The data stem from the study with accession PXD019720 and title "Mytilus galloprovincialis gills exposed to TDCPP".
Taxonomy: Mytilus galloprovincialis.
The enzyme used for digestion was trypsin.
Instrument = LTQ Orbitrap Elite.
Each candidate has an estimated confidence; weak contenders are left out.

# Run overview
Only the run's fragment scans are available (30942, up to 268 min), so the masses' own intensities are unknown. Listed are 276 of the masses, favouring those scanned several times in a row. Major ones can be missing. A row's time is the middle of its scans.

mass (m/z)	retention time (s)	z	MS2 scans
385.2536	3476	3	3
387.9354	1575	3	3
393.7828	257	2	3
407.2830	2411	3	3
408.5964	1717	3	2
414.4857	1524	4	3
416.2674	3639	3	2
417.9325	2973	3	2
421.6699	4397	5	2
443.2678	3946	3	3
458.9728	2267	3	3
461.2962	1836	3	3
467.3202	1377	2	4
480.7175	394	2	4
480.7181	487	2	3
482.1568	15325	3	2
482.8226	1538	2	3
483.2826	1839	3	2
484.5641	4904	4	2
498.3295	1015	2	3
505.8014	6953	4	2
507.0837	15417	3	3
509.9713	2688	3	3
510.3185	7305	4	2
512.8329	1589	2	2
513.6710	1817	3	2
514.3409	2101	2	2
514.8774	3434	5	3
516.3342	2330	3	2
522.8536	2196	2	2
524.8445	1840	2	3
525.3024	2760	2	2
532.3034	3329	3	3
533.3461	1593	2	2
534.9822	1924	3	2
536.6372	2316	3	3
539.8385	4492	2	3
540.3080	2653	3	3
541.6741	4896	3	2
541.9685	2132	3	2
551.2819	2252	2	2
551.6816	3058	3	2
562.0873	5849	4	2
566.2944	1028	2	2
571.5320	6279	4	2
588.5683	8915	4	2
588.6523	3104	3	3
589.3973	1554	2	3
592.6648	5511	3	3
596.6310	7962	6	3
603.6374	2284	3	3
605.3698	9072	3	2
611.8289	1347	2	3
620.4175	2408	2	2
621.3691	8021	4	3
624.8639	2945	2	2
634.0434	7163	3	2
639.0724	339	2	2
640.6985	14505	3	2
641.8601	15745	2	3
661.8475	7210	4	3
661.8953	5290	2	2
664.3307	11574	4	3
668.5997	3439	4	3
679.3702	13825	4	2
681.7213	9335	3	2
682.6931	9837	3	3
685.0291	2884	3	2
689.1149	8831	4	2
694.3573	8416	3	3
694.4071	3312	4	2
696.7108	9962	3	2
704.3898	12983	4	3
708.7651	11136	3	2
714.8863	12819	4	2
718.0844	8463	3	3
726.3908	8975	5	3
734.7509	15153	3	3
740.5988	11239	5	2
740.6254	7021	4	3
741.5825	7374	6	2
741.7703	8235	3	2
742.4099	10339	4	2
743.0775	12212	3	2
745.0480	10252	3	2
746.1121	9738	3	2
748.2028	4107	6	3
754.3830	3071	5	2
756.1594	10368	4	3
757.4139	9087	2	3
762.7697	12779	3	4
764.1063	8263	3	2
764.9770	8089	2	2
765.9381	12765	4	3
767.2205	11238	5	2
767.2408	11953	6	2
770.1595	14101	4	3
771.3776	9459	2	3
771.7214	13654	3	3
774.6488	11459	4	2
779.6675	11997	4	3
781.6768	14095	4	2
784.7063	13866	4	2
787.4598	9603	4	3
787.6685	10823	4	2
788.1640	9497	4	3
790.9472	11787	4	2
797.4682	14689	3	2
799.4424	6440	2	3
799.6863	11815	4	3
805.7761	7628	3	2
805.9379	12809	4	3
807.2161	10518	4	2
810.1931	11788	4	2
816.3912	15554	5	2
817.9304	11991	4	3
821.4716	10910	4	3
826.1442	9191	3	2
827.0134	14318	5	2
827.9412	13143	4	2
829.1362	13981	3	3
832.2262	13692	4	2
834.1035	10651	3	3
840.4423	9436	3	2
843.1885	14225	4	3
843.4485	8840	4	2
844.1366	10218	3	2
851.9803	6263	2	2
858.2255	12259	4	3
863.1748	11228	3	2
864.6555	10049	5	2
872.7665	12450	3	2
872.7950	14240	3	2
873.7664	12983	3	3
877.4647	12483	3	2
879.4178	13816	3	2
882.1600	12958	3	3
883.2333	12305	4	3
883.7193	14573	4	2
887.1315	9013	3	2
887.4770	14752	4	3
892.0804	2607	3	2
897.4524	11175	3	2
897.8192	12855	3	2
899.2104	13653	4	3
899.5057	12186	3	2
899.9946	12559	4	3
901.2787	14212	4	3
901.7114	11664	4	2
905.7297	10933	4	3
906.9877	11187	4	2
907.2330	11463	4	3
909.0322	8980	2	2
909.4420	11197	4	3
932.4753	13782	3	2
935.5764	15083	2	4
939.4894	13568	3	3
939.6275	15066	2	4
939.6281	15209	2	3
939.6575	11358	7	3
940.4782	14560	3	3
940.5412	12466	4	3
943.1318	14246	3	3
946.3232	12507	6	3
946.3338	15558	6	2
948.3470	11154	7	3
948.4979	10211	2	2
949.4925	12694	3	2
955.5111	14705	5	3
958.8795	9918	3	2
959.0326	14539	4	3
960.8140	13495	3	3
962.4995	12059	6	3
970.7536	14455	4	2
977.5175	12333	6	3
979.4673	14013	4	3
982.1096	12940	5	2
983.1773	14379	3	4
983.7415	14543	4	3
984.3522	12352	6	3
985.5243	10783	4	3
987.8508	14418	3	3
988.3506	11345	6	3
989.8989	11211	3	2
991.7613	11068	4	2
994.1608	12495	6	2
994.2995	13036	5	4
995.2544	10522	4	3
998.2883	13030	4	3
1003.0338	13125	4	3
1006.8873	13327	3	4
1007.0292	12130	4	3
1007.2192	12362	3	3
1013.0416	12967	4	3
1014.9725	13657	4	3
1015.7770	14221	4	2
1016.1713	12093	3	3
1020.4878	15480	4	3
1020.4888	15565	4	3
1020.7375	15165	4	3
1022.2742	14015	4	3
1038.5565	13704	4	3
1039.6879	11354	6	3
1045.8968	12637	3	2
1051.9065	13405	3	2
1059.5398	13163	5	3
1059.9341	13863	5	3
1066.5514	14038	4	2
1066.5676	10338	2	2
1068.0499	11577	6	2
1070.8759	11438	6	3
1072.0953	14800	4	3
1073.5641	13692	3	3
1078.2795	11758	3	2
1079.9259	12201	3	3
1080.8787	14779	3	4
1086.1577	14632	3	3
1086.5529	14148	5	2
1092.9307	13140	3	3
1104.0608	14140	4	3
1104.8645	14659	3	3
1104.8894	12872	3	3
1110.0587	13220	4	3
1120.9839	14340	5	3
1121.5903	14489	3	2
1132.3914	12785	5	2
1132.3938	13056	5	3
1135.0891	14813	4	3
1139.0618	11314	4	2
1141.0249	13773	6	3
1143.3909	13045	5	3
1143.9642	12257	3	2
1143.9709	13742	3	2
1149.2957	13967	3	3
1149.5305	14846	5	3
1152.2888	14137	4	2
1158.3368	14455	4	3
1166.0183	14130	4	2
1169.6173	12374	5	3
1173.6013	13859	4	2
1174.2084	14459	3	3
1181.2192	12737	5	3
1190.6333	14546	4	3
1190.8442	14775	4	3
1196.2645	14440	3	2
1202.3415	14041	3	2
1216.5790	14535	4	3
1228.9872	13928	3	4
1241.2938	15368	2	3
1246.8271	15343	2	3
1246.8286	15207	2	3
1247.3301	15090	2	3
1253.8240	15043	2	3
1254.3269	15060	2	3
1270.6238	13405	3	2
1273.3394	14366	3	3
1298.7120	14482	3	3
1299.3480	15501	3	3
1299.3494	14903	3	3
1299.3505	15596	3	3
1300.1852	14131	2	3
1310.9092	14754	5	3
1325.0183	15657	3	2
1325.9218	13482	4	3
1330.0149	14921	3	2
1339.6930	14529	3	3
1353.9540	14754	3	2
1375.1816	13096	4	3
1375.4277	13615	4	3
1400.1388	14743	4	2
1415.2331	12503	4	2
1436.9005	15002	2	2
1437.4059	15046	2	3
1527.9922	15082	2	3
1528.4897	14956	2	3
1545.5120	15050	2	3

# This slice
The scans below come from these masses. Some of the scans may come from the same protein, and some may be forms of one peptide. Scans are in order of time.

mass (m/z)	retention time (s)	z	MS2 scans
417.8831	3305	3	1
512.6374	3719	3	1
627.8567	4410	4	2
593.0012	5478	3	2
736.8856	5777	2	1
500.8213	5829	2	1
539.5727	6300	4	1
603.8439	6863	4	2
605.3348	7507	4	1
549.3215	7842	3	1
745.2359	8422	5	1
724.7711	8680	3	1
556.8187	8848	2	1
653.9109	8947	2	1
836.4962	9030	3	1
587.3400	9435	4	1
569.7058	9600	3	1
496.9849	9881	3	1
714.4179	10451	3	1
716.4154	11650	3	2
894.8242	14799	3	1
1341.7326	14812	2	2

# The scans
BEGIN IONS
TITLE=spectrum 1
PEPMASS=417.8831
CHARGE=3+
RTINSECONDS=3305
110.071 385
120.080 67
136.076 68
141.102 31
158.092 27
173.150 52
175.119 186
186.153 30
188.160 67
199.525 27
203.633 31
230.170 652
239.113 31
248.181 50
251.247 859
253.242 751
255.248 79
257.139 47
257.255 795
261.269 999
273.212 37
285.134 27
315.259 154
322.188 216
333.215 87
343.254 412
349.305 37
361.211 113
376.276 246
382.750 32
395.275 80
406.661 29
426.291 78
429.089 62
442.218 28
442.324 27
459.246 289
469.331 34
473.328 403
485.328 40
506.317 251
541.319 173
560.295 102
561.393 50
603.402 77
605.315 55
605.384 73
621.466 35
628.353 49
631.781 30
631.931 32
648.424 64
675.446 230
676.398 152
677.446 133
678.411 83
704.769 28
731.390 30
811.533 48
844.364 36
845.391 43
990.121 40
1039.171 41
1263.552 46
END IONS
Peak identities: y1 +R (175.119) | y2 +F (322.188) | y3 +H (459.246) | y4 +T (560.295) | b1 +[TMT6plex]-L (343.254) | b3 +M[Oxidation]D (605.315) | y1-NH3 (158.092) | y3-NH3 (442.218) | y7-CH4SO (845.391) | b2-CH4SO (426.291) | b3-CH4SO (541.319) | b4-CH4SO (628.353) | a1 (315.259) | imm H (110.071) | imm F (120.080) | tag ion (230.170)
Best match: [TMT6plex]-LM[Oxidation]DSTHFR
Confidence in the match: 0.99

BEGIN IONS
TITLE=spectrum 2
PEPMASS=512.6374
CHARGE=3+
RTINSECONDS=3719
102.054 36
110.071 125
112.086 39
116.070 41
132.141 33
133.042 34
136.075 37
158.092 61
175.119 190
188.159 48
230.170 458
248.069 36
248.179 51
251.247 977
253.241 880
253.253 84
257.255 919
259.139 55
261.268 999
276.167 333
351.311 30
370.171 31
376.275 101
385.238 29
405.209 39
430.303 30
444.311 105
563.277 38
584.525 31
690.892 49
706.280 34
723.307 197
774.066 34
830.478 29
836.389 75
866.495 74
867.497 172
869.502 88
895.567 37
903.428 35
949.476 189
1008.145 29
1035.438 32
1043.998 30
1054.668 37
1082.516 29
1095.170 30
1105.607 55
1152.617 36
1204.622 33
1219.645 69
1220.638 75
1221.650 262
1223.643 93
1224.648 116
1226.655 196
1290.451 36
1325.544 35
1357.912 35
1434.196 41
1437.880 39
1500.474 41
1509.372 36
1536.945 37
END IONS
Peak identities: y1 +R (175.119) | y2 +T (276.167) | y3 +E (405.209) | y5 +SA (563.277) | y6 +C[Carbamidomethyl] (723.307) | y7 +I (836.389) | y8 +L (949.476) | y1-NH3 (158.092) | y2-NH3 (259.139) | y6-NH3 (706.280) | imm E (102.054) | imm R-NH3 (112.086) | imm C(cam) (133.042) | tag ion (230.170)
Best match: [TMT6plex]-K[TMT6plex]LIC[Carbamidomethyl]SAETR
Confidence in the match: 0.90

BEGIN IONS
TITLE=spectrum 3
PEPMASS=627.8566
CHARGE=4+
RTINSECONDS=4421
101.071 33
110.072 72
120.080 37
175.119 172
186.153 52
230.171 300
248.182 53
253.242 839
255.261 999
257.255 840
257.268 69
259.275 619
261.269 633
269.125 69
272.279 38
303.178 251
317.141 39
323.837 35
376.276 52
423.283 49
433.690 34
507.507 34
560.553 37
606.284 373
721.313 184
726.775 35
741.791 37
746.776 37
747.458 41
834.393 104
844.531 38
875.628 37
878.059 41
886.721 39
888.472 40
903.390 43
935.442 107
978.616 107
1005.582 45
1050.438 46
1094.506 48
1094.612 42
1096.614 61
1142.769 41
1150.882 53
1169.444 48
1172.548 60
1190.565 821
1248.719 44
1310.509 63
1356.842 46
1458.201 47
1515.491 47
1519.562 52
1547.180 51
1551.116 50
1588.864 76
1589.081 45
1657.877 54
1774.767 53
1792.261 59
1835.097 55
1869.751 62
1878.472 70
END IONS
Peak identities: y1 +R (175.119) | y2 +Q (303.178) | y5 +SSE (606.284) | y6 +D (721.313) | y7 +L (834.393) | y8 +T (935.442) | y11 +PGT (1190.565) | b2 +[TMT6plex]-K[TMT6plex]C[Carbamidomethyl] (747.458) | y11-H2O (1172.548) | b14-H2O++ (1094.612) | imm Q (101.071) | tag ion (230.171)
Best match: [TMT6plex]-K[TMT6plex]C[Carbamidomethyl]ITK[TMT6plex]PGTTLDSSEQR
Confidence in the match: 0.99

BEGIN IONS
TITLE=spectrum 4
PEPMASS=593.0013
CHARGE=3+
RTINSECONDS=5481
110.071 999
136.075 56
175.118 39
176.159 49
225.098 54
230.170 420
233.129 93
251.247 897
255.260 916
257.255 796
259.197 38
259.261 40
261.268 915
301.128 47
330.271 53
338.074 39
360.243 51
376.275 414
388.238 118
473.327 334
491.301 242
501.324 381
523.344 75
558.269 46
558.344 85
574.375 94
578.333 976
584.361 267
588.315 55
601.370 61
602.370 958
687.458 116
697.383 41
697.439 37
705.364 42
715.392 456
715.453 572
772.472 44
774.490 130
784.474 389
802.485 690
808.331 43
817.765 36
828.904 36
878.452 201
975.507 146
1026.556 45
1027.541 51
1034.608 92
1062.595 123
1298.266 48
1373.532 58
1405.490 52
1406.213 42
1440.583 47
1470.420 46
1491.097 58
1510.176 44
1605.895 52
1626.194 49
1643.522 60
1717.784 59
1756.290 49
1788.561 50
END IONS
Peak identities: y1 +K[TMT6plex] (376.275) | y2 +D (491.301) | y3 +S (578.333) | y4 +H (715.392) | y5 +Y (878.452) | y6 +P (975.507) | y8++ +LS (588.315) | b2 +[TMT6plex]-GT (388.238) | b3 +L (501.324) | b4 +T (602.370) | b5 +L (715.453) | b6 +S (802.485) | b8 +PY (1062.595) | y4-H2O (697.383) | b4-H2O (584.361) | b5-H2O (697.439) | b6-H2O (784.474) | a1 (259.197) | a2 (360.243) | a3 (473.327) | a4 (574.375) | a5 (687.458) | a6 (774.490) | a8 (1034.608) | HS internal (225.098) | YH internal (301.128) | imm H (110.071) | imm Y (136.075) | tag ion (230.170)
Best match: [TMT6plex]-GTLTLSPYHSDK[TMT6plex]
Confidence in the match: 0.99

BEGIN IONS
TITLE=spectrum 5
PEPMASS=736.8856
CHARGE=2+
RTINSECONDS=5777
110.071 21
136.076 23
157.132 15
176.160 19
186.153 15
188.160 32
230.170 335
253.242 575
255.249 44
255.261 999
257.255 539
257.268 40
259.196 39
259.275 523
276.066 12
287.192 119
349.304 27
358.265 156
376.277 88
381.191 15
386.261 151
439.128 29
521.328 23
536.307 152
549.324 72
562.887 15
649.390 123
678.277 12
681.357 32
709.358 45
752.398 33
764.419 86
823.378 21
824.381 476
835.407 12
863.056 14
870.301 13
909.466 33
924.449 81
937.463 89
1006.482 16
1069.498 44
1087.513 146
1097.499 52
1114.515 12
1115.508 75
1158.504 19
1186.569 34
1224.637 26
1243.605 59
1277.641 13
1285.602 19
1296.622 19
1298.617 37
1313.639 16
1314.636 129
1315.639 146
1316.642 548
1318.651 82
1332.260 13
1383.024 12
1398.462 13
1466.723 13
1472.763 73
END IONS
Peak identities: y1 +K[TMT6plex] (376.277) | y2 +C[Carbamidomethyl] (536.307) | y3 +I (649.390) | y4 +D (764.419) | y5 +C[Carbamidomethyl] (924.449) | y6 +Y (1087.513) | b1 +[TMT6plex]-G (287.192) | b2 +V (386.261) | b3 +Y (549.324) | b4 +C[Carbamidomethyl] (709.358) | b5 +D (824.381) | b6 +I (937.463) | b7 +C[Carbamidomethyl] (1097.499) | y6-H2O (1069.498) | a1 (259.196) | a2 (358.265) | a3 (521.328) | a4 (681.357) | a6 (909.466) | precursor (1472.763) | YC[Carbamidomethyl]D internal (439.128) | imm Y (136.076) | tag ion (230.170)
Best match: [TMT6plex]-GVYC[Carbamidomethyl]DIC[Carbamidomethyl]K[TMT6plex]
Confidence in the match: 0.99

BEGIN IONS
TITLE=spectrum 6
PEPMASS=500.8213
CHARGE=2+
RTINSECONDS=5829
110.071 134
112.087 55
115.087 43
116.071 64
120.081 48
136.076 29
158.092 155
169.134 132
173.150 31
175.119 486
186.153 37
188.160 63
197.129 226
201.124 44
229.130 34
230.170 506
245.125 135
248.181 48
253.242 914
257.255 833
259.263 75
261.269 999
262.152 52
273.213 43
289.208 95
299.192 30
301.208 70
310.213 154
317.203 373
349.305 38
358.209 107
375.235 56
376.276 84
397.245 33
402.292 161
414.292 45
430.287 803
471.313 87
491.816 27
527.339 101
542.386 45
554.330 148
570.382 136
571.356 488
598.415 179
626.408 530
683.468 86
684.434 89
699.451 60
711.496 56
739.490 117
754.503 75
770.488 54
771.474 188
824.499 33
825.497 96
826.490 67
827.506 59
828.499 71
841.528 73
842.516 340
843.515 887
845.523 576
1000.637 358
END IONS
Peak identities: y1 +R (175.119) | y2 +S (262.152) | y3 +L (375.235) | y5 +PV (571.356) | b1 +[TMT6plex]-S (317.203) | b2 +I (430.287) | b3 +P (527.339) | b4 +V (626.408) | b5 +L (739.490) | y1-NH3 (158.092) | y2-NH3 (245.125) | y3-NH3 (358.209) | y5-NH3 (554.330) | a1 (289.208) | a2 (402.292) | a4 (598.415) | a5 (711.496) | precursor-H2O++ (491.816) | precursor (1000.637) | IPV internal (310.213) | PVLS internal (397.245) | imm R-NH3 (112.087) | tag ion (230.170)
Best match: [TMT6plex]-SIPVLSR
Confidence in the match: 0.85

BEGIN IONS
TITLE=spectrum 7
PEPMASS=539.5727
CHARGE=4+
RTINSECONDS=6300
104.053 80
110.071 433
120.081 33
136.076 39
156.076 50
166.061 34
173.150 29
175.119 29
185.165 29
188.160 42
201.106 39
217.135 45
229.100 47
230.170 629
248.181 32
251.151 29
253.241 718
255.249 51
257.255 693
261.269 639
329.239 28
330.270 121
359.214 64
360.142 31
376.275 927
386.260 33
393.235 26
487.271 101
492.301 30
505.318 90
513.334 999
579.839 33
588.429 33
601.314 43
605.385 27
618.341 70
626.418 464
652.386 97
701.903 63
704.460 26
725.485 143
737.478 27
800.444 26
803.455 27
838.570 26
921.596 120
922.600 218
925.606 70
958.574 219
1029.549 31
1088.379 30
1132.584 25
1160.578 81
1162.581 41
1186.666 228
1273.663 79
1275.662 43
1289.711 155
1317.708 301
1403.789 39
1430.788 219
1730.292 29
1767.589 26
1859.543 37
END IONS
Peak identities: y1 +K[TMT6plex] (376.275) | y2 +H (513.334) | y3 +I (626.418) | y4 +V (725.485) | y5 +L (838.570) | b1 +[TMT6plex]-E (359.214) | b2 +Q (487.271) | b3 +N (601.314) | b4 +K[TMT6plex] (958.574) | b6 +PM (1186.666) | b7 +M (1317.708) | b8 +L (1430.788) | a7 (1289.711) | PM-CO internal (201.106) | PM internal (229.100) | IH internal (251.151) | PMM internal (360.142) | imm M (104.053) | imm H (110.071) | tag ion (230.170)
Best match: [TMT6plex]-EQNK[TMT6plex]PMMLVIHK[TMT6plex]
Confidence in the match: 0.99

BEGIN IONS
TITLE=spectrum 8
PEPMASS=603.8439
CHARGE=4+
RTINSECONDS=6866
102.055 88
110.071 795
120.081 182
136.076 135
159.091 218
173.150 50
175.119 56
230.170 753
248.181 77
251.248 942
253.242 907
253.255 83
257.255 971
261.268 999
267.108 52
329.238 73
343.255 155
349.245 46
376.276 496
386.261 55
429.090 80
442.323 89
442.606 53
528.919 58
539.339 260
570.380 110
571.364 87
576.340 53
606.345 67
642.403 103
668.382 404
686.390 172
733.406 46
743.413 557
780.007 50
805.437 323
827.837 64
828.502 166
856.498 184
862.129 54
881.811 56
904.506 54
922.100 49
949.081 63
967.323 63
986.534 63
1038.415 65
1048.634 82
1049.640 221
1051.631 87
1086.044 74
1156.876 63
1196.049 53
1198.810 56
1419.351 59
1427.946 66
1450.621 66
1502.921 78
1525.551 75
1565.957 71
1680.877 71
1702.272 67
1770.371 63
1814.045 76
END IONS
Peak identities: y1 +K[TMT6plex] (376.276) | y2 +Y (539.339) | y3 +E (668.382) | y4 +H (805.437) | y5 +V (904.506) | b7++ (606.345) | a1 (349.245) | imm E (102.055) | imm H (110.071) | imm F (120.081) | imm Y (136.076) | tag ion (230.170)
Best match: [TMT6plex]-FK[TMT6plex]DTGFGPTVVHEYK[TMT6plex]
Confidence in the match: 0.90

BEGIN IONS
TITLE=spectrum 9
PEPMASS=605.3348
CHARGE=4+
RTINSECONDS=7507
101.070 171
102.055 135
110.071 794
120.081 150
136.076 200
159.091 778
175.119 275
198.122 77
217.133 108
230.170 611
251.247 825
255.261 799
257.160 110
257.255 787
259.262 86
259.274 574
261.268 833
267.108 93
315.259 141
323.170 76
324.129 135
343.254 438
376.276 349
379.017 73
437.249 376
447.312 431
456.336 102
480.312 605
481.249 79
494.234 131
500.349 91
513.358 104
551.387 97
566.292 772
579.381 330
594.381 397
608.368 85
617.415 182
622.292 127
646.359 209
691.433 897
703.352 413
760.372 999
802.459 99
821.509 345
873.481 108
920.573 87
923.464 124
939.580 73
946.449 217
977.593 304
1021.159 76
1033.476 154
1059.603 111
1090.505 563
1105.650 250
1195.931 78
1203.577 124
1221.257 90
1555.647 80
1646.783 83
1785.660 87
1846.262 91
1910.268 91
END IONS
Peak identities: y1 +R (175.119) | y3 +YV (437.249) | y4 +E (566.292) | y5 +H (703.352) | y6 +G (760.372) | y7 +W (946.449) | y8 +S (1033.476) | y9 +G (1090.505) | y10 +I (1203.577) | b1 +[TMT6plex]-I (343.254) | b2 +L (456.336) | b3 +G (513.358) | b7++ (608.368) | y2-NH3 (257.160) | a1 (315.259) | GHE internal (324.129) | imm E (102.055) | imm H (110.071) | imm Y (136.076) | imm W (159.091) | tag ion (230.170)
Best match: [TMT6plex]-ILGSK[TMT6plex]EEIGSWGHEYVR
Confidence in the match: 0.99

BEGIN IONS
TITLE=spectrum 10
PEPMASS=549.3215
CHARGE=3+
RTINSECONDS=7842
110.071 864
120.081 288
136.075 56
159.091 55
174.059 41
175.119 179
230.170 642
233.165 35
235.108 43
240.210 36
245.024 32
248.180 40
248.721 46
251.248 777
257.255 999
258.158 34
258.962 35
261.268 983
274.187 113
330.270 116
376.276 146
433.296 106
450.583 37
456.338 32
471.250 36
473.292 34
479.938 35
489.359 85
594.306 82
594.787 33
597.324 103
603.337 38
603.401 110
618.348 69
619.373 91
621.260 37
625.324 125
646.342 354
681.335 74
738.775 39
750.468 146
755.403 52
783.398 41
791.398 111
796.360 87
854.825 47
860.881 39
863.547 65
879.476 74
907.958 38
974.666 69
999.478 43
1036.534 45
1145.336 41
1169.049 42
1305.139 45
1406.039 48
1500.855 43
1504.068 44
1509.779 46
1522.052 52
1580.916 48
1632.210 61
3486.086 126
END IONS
Peak identities: y1 +K[TMT6plex] (376.276) | y2 +L (489.359) | y3 +N (603.401) | y4 +F (750.468) | y5 +L (863.547) | b1 +[Acetyl]-M (174.059) | b3 +DK[TMT6plex] (646.342) | b4 +H (783.398) | a3 (618.348) | a4 (755.403) | imm H (110.071) | imm F (120.081) | tag ion (230.170)
Best match: [Acetyl]-MDK[TMT6plex]HLFNLK[TMT6plex]
Confidence in the match: 0.99

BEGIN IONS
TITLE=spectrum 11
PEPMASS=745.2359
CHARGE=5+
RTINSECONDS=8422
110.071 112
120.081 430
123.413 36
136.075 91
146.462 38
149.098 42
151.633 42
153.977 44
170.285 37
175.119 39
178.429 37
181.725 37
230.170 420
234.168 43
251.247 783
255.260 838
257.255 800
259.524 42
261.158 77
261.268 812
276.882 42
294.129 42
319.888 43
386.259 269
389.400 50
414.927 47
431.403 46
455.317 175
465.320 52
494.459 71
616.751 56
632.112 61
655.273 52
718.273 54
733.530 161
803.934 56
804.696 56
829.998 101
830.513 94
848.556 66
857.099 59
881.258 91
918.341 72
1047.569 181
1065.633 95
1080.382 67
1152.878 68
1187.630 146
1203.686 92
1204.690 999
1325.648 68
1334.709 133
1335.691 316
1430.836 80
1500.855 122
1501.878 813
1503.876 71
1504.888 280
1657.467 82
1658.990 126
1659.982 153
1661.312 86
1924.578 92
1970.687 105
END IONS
Peak identities: y2 +K[TMT6plex]K[TMT6plex] (733.530) | y3 +D (848.556) | y7 (1204.690) | y9 +PK[TMT6plex] (1658.990) | y9++ (829.998) | b3 +[TMT6plex]-K[TMT6plex]QD (830.513) | b7 (1187.630) | b8 +F (1334.709) | imm F (120.081) | tag ion (230.170) | y9 iso1 (1659.982)
Best match: [TMT6plex]-K[TMT6plex]QDNGEGFLGTVIFVPK[TMT6plex]PGSDDK[TMT6plex]K[TMT6plex]
Confidence in the match: 0.90

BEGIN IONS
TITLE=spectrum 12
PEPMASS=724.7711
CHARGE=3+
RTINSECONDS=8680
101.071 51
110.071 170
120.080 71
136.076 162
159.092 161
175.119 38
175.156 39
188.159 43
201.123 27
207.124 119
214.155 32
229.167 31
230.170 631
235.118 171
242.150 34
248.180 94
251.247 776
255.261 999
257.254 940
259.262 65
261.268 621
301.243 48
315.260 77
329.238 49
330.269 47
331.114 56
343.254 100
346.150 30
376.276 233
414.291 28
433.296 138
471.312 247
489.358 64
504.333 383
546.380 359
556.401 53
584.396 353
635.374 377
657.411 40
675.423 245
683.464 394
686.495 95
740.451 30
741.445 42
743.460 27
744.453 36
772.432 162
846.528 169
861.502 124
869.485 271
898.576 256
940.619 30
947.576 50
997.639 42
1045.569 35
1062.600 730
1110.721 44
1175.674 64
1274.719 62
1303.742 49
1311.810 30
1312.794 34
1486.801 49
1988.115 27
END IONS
Peak identities: y1 +K[TMT6plex] (376.276) | y2 +L (489.358) | y3 +G (546.380) | y4 +E (675.423) | y5 +W (861.502) | y8 +ISN (1175.674) | y9 +V (1274.719) | y11 +PD (1486.801) | b1 +[TMT6plex]-V (329.238) | b2 +K[TMT6plex] (686.495) | b4 +PD (898.576) | b5 +V (997.639) | b6 +I (1110.721) | b8 +SN (1311.810) | y4-H2O (657.411) | a1 (301.243) | imm W (159.092) | tag ion (230.170)
Best match: [TMT6plex]-VK[TMT6plex]PDVISNWEGLK[TMT6plex]
Confidence in the match: 0.99

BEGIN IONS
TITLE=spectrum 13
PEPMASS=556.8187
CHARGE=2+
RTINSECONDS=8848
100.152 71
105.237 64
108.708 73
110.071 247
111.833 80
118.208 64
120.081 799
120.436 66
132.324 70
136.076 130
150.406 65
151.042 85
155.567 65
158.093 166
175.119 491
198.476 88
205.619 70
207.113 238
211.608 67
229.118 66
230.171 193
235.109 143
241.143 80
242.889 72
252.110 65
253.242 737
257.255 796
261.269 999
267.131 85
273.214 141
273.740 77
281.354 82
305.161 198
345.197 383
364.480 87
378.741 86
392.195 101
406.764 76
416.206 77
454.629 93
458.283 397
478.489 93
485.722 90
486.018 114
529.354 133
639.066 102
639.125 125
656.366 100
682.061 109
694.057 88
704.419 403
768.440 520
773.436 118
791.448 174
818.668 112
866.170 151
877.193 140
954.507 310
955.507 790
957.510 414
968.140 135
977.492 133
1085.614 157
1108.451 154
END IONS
Peak identities: y1 +R (175.119) | y6 (768.440) | b1 +[TMT6plex]-D (345.197) | b2 +L (458.283) | b4 +VF (704.419) | b5 +S (791.448) | y1-NH3 (158.093) | y2-NH3 (305.161) | y3-NH3 (392.195) | b5-H2O (773.436) | a3 (529.354) | imm F (120.081) | tag ion (230.171)
Best match: [TMT6plex]-DLVFSFR
Confidence in the match: 0.90

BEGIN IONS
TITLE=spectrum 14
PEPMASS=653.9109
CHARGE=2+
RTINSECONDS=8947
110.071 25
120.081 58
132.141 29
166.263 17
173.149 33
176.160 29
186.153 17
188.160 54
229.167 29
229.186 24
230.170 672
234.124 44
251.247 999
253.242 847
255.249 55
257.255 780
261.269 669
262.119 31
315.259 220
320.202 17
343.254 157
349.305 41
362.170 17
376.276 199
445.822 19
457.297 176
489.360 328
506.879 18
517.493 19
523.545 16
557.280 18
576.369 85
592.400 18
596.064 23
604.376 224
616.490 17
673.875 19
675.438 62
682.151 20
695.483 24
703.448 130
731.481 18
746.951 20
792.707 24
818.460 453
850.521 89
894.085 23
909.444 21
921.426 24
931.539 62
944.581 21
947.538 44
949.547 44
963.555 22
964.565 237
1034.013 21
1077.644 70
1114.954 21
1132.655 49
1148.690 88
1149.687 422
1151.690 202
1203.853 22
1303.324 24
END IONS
Peak identities: y1 +K[TMT6plex] (376.276) | y2 +L (489.360) | y5 +FVD (850.521) | y6 +N (964.565) | b1 +[TMT6plex]-I (343.254) | b2 +N (457.297) | b5 +FVD (818.460) | b6 +L (931.539) | y6-NH3 (947.538) | a1 (315.259) | a3 (576.369) | FVD internal (362.170) | imm F (120.081) | tag ion (230.170)
Best match: [TMT6plex]-INFVDLK[TMT6plex]
Confidence in the match: 0.90

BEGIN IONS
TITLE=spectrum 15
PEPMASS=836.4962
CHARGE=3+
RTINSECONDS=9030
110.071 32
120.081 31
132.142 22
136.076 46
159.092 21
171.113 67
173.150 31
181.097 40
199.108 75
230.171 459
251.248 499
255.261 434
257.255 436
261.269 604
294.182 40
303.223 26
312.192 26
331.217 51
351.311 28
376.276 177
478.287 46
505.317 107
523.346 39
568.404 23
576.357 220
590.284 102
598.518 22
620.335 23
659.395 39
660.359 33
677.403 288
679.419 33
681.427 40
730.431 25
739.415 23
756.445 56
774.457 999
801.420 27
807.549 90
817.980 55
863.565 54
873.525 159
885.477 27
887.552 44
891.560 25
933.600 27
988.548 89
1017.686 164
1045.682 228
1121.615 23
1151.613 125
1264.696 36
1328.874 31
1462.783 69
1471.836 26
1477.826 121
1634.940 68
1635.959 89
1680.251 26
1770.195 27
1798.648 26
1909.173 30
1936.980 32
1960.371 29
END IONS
Peak identities: y1 +K[TMT6plex] (376.276) | y2 +E (505.317) | y3 +A (576.357) | y4 +T (677.403) | y5 +P (774.457) | y6 +V (873.525) | y7 +D (988.548) | y8 +Y (1151.613) | y9 +L (1264.696) | b1 +[TMT6plex]-T (331.217) | b2 +F (478.287) | b5 +K[TMT6plex]PI (1045.682) | b5++ (523.346) | b10 (1634.940) | b10++ (817.980) | y4-H2O (659.395) | y5-H2O (756.445) | a1 (303.223) | a3 (807.549) | a5 (1017.686) | PT-CO internal (171.113) | PT-H2O internal (181.097) | PT internal (199.108) | IPT-H2O internal (294.182) | IPT internal (312.192) | K[TMT6plex]PI internal (568.404) | PTLYD internal (590.284) | imm F (120.081) | imm Y (136.076) | tag ion (230.171)
Best match: [TMT6plex]-TFK[TMT6plex]PIPTLYDVPTAEK[TMT6plex]
Confidence in the match: 0.99

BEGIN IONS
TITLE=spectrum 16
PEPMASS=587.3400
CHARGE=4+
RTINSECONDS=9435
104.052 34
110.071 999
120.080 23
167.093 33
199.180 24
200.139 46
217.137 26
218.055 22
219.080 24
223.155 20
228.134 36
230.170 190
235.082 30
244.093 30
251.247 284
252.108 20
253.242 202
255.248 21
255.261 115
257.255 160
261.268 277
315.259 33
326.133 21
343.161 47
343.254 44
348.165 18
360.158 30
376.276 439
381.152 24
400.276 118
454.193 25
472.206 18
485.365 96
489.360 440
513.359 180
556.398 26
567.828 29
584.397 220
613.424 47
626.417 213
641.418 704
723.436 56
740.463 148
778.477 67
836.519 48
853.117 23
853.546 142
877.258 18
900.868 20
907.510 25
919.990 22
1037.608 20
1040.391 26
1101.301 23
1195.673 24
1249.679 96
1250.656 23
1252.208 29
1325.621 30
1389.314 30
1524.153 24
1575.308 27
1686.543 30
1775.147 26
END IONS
Peak identities: y1 +K[TMT6plex] (376.276) | y2 +L (489.360) | y3 +H (626.417) | y4 +N (740.463) | y5 +L (853.546) | b1 +[TMT6plex]-L (343.254) | b2 +G (400.276) | b3 +I (513.359) | b4 +A (584.397) | b5 +G (641.418) | b6 +H (778.477) | b9++ +ENI (567.828) | b10 +D (1249.679) | y4-NH3 (723.436) | y5-NH3 (836.519) | y8-NH3 (1195.673) | a1 (315.259) | a3 (485.365) | a4 (556.398) | a5 (613.424) | NI-CO internal (200.139) | NI internal (228.134) | EN internal (244.093) | NH internal (252.108) | NID internal (343.161) | IDM internal (360.158) | HEN internal (381.152) | ENID internal (472.206) | imm M (104.052) | imm H (110.071) | tag ion (230.170)
Best match: [TMT6plex]-LGIAGHENIDMILNHLK[TMT6plex]
Confidence in the match: 0.99

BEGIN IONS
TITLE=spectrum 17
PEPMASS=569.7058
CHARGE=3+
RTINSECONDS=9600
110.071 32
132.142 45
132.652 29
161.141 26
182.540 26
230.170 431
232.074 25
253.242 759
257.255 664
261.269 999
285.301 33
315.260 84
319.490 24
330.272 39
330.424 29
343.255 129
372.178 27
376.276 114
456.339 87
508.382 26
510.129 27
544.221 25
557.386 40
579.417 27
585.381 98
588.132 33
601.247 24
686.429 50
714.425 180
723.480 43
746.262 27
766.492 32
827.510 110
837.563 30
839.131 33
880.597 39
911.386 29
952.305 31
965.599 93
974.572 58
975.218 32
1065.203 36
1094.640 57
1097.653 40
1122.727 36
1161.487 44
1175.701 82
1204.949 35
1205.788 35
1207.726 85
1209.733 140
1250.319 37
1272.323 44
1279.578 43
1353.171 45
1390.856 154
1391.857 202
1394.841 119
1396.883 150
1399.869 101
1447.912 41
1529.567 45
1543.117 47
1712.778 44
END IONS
Peak identities: y1 +K[TMT6plex] (376.276) | y3 +FK[TMT6plex] (880.597) | y5 +EI (1122.727) | b1 +[TMT6plex]-L (343.255) | b2 +L (456.339) | b3 +E (585.381) | b4 +E (714.425) | b5 +I (827.510) | b6 +F (974.572) | a1 (315.260) | a3 (557.386) | a4 (686.429) | tag ion (230.170)
Best match: [TMT6plex]-LLEEIFK[TMT6plex]K[TMT6plex]
Confidence in the match: 0.99

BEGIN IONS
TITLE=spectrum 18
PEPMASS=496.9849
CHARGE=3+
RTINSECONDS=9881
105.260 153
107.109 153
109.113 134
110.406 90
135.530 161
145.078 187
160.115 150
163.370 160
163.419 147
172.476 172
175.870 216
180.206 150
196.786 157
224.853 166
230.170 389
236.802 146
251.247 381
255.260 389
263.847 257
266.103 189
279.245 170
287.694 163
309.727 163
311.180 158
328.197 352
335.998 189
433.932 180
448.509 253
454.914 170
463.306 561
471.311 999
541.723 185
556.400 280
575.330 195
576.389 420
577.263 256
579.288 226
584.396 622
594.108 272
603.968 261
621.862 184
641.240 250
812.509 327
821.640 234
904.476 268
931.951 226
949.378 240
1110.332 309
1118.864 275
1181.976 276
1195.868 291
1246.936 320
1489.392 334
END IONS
Peak identities: y2 +SK[TMT6plex] (463.306) | y3 +L (576.389) | b2 +[TMT6plex]-LQ (471.311) | b3 +I (584.396) | b5 +LD (812.509) | a3 (556.400) | tag ion (230.170)
Best match: [TMT6plex]-LQILDTLSK[TMT6plex]
Confidence in the match: 0.98

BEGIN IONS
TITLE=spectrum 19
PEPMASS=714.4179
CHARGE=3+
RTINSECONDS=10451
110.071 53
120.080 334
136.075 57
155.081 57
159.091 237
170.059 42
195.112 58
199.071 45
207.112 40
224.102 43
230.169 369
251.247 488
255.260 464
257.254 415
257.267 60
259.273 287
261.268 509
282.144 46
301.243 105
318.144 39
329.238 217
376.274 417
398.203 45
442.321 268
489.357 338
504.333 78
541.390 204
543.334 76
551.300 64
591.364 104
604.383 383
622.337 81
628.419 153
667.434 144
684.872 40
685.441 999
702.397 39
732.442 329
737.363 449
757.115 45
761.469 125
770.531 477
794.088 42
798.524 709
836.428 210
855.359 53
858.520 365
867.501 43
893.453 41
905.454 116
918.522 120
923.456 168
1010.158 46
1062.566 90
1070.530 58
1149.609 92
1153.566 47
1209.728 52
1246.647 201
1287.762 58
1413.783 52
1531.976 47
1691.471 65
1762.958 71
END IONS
Peak identities: y1 +K[TMT6plex] (376.274) | y2 +L (489.357) | y3 +D (604.383) | y4 +Q (732.442) | y5 +W (918.522) | y7 +GS (1062.566) | y8 +S (1149.609) | y9 +P (1246.647) | b1 +[TMT6plex]-V (329.238) | b2 +L (442.321) | b3 +V (541.390) | b4 +S (628.419) | b5 +G (685.441) | b6 +L (798.524) | b5-H2O (667.434) | a1 (301.243) | a6 (770.531) | PP internal (195.112) | PPS internal (282.144) | imm W (159.091) | tag ion (230.169)
Best match: [TMT6plex]-VLVSGLPPSGSWQDLK[TMT6plex]
Confidence in the match: 0.99
Probable second peptide in the scan: [TMT6plex]-GTYADVSFTLPGLSQK[TMT6plex], 3+, precursor 714.73. Ions: y2 (504.333) | b3 (551.300) | y3 (591.364) | b4 (622.337) | b5 (737.363) | y5 (761.469) | b6 (836.428) | y6 (858.520) | b8 (1070.530)

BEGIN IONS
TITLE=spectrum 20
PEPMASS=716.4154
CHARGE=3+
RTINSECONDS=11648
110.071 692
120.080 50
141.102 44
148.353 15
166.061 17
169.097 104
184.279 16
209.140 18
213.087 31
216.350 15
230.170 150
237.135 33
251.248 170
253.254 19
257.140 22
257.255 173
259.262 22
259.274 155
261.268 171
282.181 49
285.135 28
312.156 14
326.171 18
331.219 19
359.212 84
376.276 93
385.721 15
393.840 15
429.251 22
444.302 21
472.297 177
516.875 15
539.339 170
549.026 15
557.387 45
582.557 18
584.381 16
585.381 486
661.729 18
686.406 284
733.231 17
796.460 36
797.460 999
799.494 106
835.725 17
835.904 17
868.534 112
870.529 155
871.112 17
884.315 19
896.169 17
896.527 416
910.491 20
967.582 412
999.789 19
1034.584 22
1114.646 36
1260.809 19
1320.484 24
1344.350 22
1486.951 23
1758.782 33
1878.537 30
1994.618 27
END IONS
Peak identities: y1 +K[TMT6plex] (376.276) | y2 +Y (539.339) | y3 +F (686.406) | y4 +I (799.494) | y5 +A (870.529) | y6 +P (967.582) | y7 +F (1114.646) | b1 +[TMT6plex]-E (359.212) | b2 +L (472.297) | b3 +L (585.381) | b5 +PD (797.460) | b6 +V (896.527) | a1 (331.219) | a2 (444.302) | a3 (557.387) | a6 (868.534) | PA-CO internal (141.102) | PA internal (169.097) | VH-CO internal (209.140) | PD internal (213.087) | VH internal (237.135) | HF-CO internal (257.140) | PAI internal (282.181) | HF internal (285.135) | PDV internal (312.156) | LPD internal (326.171) | FPAI internal (429.251) | imm H (110.071) | imm F (120.080) | tag ion (230.170)
Best match: [TMT6plex]-ELLPDVHFPAIFYK[TMT6plex]
Confidence in the match: 0.99

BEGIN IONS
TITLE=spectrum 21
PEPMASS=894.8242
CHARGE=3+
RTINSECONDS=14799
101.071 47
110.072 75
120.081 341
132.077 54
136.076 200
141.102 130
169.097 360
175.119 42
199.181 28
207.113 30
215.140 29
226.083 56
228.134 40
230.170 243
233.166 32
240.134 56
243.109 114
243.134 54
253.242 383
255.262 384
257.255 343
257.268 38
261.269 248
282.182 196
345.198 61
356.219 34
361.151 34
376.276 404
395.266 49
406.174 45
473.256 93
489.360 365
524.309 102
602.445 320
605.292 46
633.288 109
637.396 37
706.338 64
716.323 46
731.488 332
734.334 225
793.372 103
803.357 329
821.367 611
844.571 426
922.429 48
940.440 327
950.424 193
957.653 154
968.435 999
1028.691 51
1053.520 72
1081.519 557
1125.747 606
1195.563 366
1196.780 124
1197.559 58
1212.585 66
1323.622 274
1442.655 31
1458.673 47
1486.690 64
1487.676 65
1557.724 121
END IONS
Peak identities: y1 +K[TMT6plex] (376.276) | y2 +L (489.360) | y3 +L (602.445) | y4 +E (731.488) | y5 +L (844.571) | y6 +I (957.653) | y7 +A (1028.691) | y8 +P (1125.747) | y9 +A (1196.780) | b1 +[TMT6plex]-D (345.198) | b2 +Q (473.256) | b3 +C[Carbamidomethyl] (633.288) | b4 +T (734.334) | b5 +S (821.367) | b6 +F (968.435) | b7 +I (1081.519) | b8 +N (1195.563) | b9 +Q (1323.622) | b10 +Y (1486.690) | b11 +A (1557.724) | b4-H2O (716.323) | b5-H2O (803.357) | b6-H2O (950.424) | a3 (605.292) | a4 (706.338) | a5 (793.372) | a6 (940.440) | a7 (1053.520) | AP-CO internal (141.102) | AP internal (169.097) | LE-CO internal (215.140) | IN internal (228.134) | APA internal (240.134) | NQ internal (243.109) | LE internal (243.134) | PAI internal (282.182) | ILE internal (356.219) | PAIL internal (395.266) | NQY internal (406.174) | PAILE internal (524.309) | PAILEL internal (637.396) | imm Q (101.071) | imm F (120.081) | imm Y (136.076) | tag ion (230.170)
Best match: [TMT6plex]-DQC[Carbamidomethyl]TSFINQYAPAILELLK[TMT6plex]
Confidence in the match: 0.99

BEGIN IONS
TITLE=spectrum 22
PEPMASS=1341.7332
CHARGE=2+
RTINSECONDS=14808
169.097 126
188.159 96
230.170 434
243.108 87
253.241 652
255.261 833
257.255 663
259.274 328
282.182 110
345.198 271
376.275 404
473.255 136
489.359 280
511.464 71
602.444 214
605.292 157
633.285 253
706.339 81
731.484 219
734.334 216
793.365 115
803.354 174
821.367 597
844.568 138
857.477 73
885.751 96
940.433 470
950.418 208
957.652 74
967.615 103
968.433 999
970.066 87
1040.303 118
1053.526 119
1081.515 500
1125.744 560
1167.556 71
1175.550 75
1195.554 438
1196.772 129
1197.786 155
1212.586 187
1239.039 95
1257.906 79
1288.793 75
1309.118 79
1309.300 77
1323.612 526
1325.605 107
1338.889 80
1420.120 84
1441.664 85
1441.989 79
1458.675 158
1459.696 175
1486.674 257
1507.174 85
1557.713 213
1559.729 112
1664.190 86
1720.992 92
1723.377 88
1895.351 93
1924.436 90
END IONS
Same neutral mass as scan 21, in a different charge state and at about the same time. The peaks in common include that scan's y1, y2, y3, y4, y5, y6, y8 and y9.
Peak identities: y1 +K[TMT6plex] (376.275) | y2 +L (489.359) | y3 +L (602.444) | y4 +E (731.484) | y5 +L (844.568) | y6 +I (957.652) | y8 +PA (1125.744) | y9 +A (1196.772) | b1 +[TMT6plex]-D (345.198) | b2 +Q (473.255) | b3 +C[Carbamidomethyl] (633.285) | b4 +T (734.334) | b5 +S (821.367) | b6 +F (968.433) | b7 +I (1081.515) | b8 +N (1195.554) | b9 +Q (1323.612) | b10 +Y (1486.674) | b11 +A (1557.713) | b5-H2O (803.354) | b6-H2O (950.418) | a3 (605.292) | a4 (706.339) | a5 (793.365) | a6 (940.433) | a7 (1053.526) | a8 (1167.556) | AP internal (169.097) | NQ internal (243.108) | PAI internal (282.182) | tag ion (230.170) | y9 iso1 (1197.786)
Best match: [TMT6plex]-DQC[Carbamidomethyl]TSFINQYAPAILELLK[TMT6plex]
Confidence in the match: 0.99

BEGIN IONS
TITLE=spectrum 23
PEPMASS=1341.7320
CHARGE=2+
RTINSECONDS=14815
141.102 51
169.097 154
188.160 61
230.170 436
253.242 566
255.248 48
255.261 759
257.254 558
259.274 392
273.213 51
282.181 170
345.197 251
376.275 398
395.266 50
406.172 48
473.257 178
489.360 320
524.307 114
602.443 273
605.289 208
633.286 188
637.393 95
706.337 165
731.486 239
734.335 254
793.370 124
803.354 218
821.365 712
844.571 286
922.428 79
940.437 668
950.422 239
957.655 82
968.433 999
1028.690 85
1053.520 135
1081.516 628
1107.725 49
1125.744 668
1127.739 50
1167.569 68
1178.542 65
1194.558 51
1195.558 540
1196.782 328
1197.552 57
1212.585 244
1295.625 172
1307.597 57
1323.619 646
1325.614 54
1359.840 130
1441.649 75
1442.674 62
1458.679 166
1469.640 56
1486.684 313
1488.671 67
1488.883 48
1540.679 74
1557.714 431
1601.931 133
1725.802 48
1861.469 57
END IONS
Same neutral mass as scan 21, at another charge and at about the same time. Recurring here: scan 21's y2, y3, y4, y5, y6, y7, y8 and y9.
Peak identities: y1 +K[TMT6plex] (376.275) | y2 +L (489.360) | y3 +L (602.443) | y4 +E (731.486) | y5 +L (844.571) | y6 +I (957.655) | y7 +A (1028.690) | y8 +P (1125.744) | y9 +A (1196.782) | y10 +Y (1359.840) | y12 +NQ (1601.931) | b1 +[TMT6plex]-D (345.197) | b2 +Q (473.257) | b3 +C[Carbamidomethyl] (633.286) | b4 +T (734.335) | b5 +S (821.365) | b6 +F (968.433) | b7 +I (1081.516) | b8 +N (1195.558) | b9 +Q (1323.619) | b10 +Y (1486.684) | b11 +A (1557.714) | b13 +PA (1725.802) | y8-H2O (1107.725) | b5-H2O (803.354) | b6-H2O (950.422) | b8-NH3 (1178.542) | b11-NH3 (1540.679) | a3 (605.289) | a4 (706.337) | a5 (793.370) | a6 (940.437) | a7 (1053.520) | a8 (1167.569) | a9 (1295.625) | a10 (1458.679) | AP-CO internal (141.102) | AP internal (169.097) | PAI internal (282.181) | PAIL internal (395.266) | NQY internal (406.172) | PAILE internal (524.307) | PAILEL internal (637.393) | tag ion (230.170)
Best match: [TMT6plex]-DQC[Carbamidomethyl]TSFINQYAPAILELLK[TMT6plex]
Confidence in the match: 0.99

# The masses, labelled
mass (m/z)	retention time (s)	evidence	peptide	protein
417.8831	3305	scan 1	[TMT6plex]-LM[Oxidation]DSTHFR	Fibrinogen-related protein 8 (A0A0C5Q4F6)
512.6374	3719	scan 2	[TMT6plex]-K[TMT6plex]LIC[Carbamidomethyl]SAETR	non-specific serine/threonine protein kinase (A0A8B6BV93)
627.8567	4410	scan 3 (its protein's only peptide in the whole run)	[TMT6plex]-K[TMT6plex]C[Carbamidomethyl]ITK[TMT6plex]PGTTLDSSEQR	Mitochondrial import inner membrane translocase subunit (A0A8B6FGV3) (rests on one peptide)
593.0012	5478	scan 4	[TMT6plex]-GTLTLSPYHSDK[TMT6plex]	26S proteasome non-ATPase regulatory subunit 2 (A0A8B6HPY9)
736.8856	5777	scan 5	[TMT6plex]-GVYC[Carbamidomethyl]DIC[Carbamidomethyl]K[TMT6plex]	Saposin (A0A8B6D0W8)
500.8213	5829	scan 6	[TMT6plex]-SIPVLSR	Poly [ADP-ribose] polymerase (A0A8B6CDI4)
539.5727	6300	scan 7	[TMT6plex]-EQNK[TMT6plex]PMMLVIHK[TMT6plex]	Thioredoxin domain-containing protein 12 (A0A8B6BXD2)
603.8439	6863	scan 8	[TMT6plex]-FK[TMT6plex]DTGFGPTVVHEYK[TMT6plex]	Integrin alpha-2 domain-containing protein (A0A8B6HGF8)
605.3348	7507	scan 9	[TMT6plex]-ILGSK[TMT6plex]EEIGSWGHEYVR	26S proteasome non-ATPase regulatory subunit 2 (A0A8B6HPY9)
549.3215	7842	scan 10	[Acetyl]-MDK[TMT6plex]HLFNLK[TMT6plex]	Charged multivesicular body protein 1 (A0A8B6DN04)
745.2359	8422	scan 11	[TMT6plex]-K[TMT6plex]QDNGEGFLGTVIFVPK[TMT6plex]PGSDDK[TMT6plex]K[TMT6plex]	Poly [ADP-ribose] polymerase (A0A8B6CDI4)
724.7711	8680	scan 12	[TMT6plex]-VK[TMT6plex]PDVISNWEGLK[TMT6plex]	EF-hand domain-containing protein (A0A8B6FD99)
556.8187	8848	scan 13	[TMT6plex]-DLVFSFR	Integrin alpha-2 domain-containing protein (A0A8B6HGF8)
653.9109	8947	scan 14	[TMT6plex]-INFVDLK[TMT6plex]	Splicing factor, arginine/serine-rich 1/9 (A0A8B6C5Q8)
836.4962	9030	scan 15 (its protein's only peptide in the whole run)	[TMT6plex]-TFK[TMT6plex]PIPTLYDVPTAEK[TMT6plex]	L-gulonate 3-dehydrogenase (A0A8B6BG73) (rests on one peptide)
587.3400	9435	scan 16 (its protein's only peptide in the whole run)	[TMT6plex]-LGIAGHENIDMILNHLK[TMT6plex]	Uncharacterized protein (A0A8B6BG88) (rests on one peptide)
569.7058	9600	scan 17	[TMT6plex]-LLEEIFK[TMT6plex]K[TMT6plex]	a variant or close relative of EF-hand domain-containing protein (A0A8B6FD99)
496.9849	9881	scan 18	[TMT6plex]-LQILDTLSK[TMT6plex]	26S proteasome non-ATPase regulatory subunit 2 (A0A8B6HPY9)
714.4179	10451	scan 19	[TMT6plex]-VLVSGLPPSGSWQDLK[TMT6plex]	Splicing factor, arginine/serine-rich 1/9 (A0A8B6C5Q8)
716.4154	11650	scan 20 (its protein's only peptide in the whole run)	[TMT6plex]-ELLPDVHFPAIFYK[TMT6plex]	Uncharacterized protein (A0A8B6DZH0) (rests on one peptide)
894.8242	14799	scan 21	[TMT6plex]-DQC[Carbamidomethyl]TSFINQYAPAILELLK[TMT6plex]	Saposin (A0A8B6D0W8)
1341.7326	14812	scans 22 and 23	[TMT6plex]-DQC[Carbamidomethyl]TSFINQYAPAILELLK[TMT6plex]	Saposin (A0A8B6D0W8)

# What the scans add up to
- Scans 4, 9 and 18: 3 peptides of 26S proteasome non-ATPase regulatory subunit 2 (MGAL_10B074769, A0A8B6HPY9). These scans cover residues 128-144, 697-705 and 767-778 of its 901 residues.
- Scans 5, 21, 22 and 23: 2 peptides of Saposin (MGAL_10B011361, A0A8B6D0W8). These scans cover residues 387-394 and 430-448 of its 808 residues.
- Scans 6 and 11: 2 peptides of Poly [ADP-ribose] polymerase (MGAL_10B083871, A0A8B6CDI4). These scans cover residues 28-51 and 405-411 of its 1012 residues.
- Scans 8 and 13: 2 peptides of Integrin alpha-2 domain-containing protein (MGAL_10B060260, A0A8B6HGF8). These scans cover residues 766-772 and 824-838 of its 1091 residues.
- Scans 12 and 17: 2 peptides of EF-hand domain-containing protein (MGAL_10B057750, A0A8B6FD99) or of its close relatives.
- Scans 14 and 19: 2 peptides of Splicing factor, arginine/serine-rich 1/9 (MGAL_10B015778, A0A8B6C5Q8). These scans cover residues 72-78 and 183-198 of its 292 residues.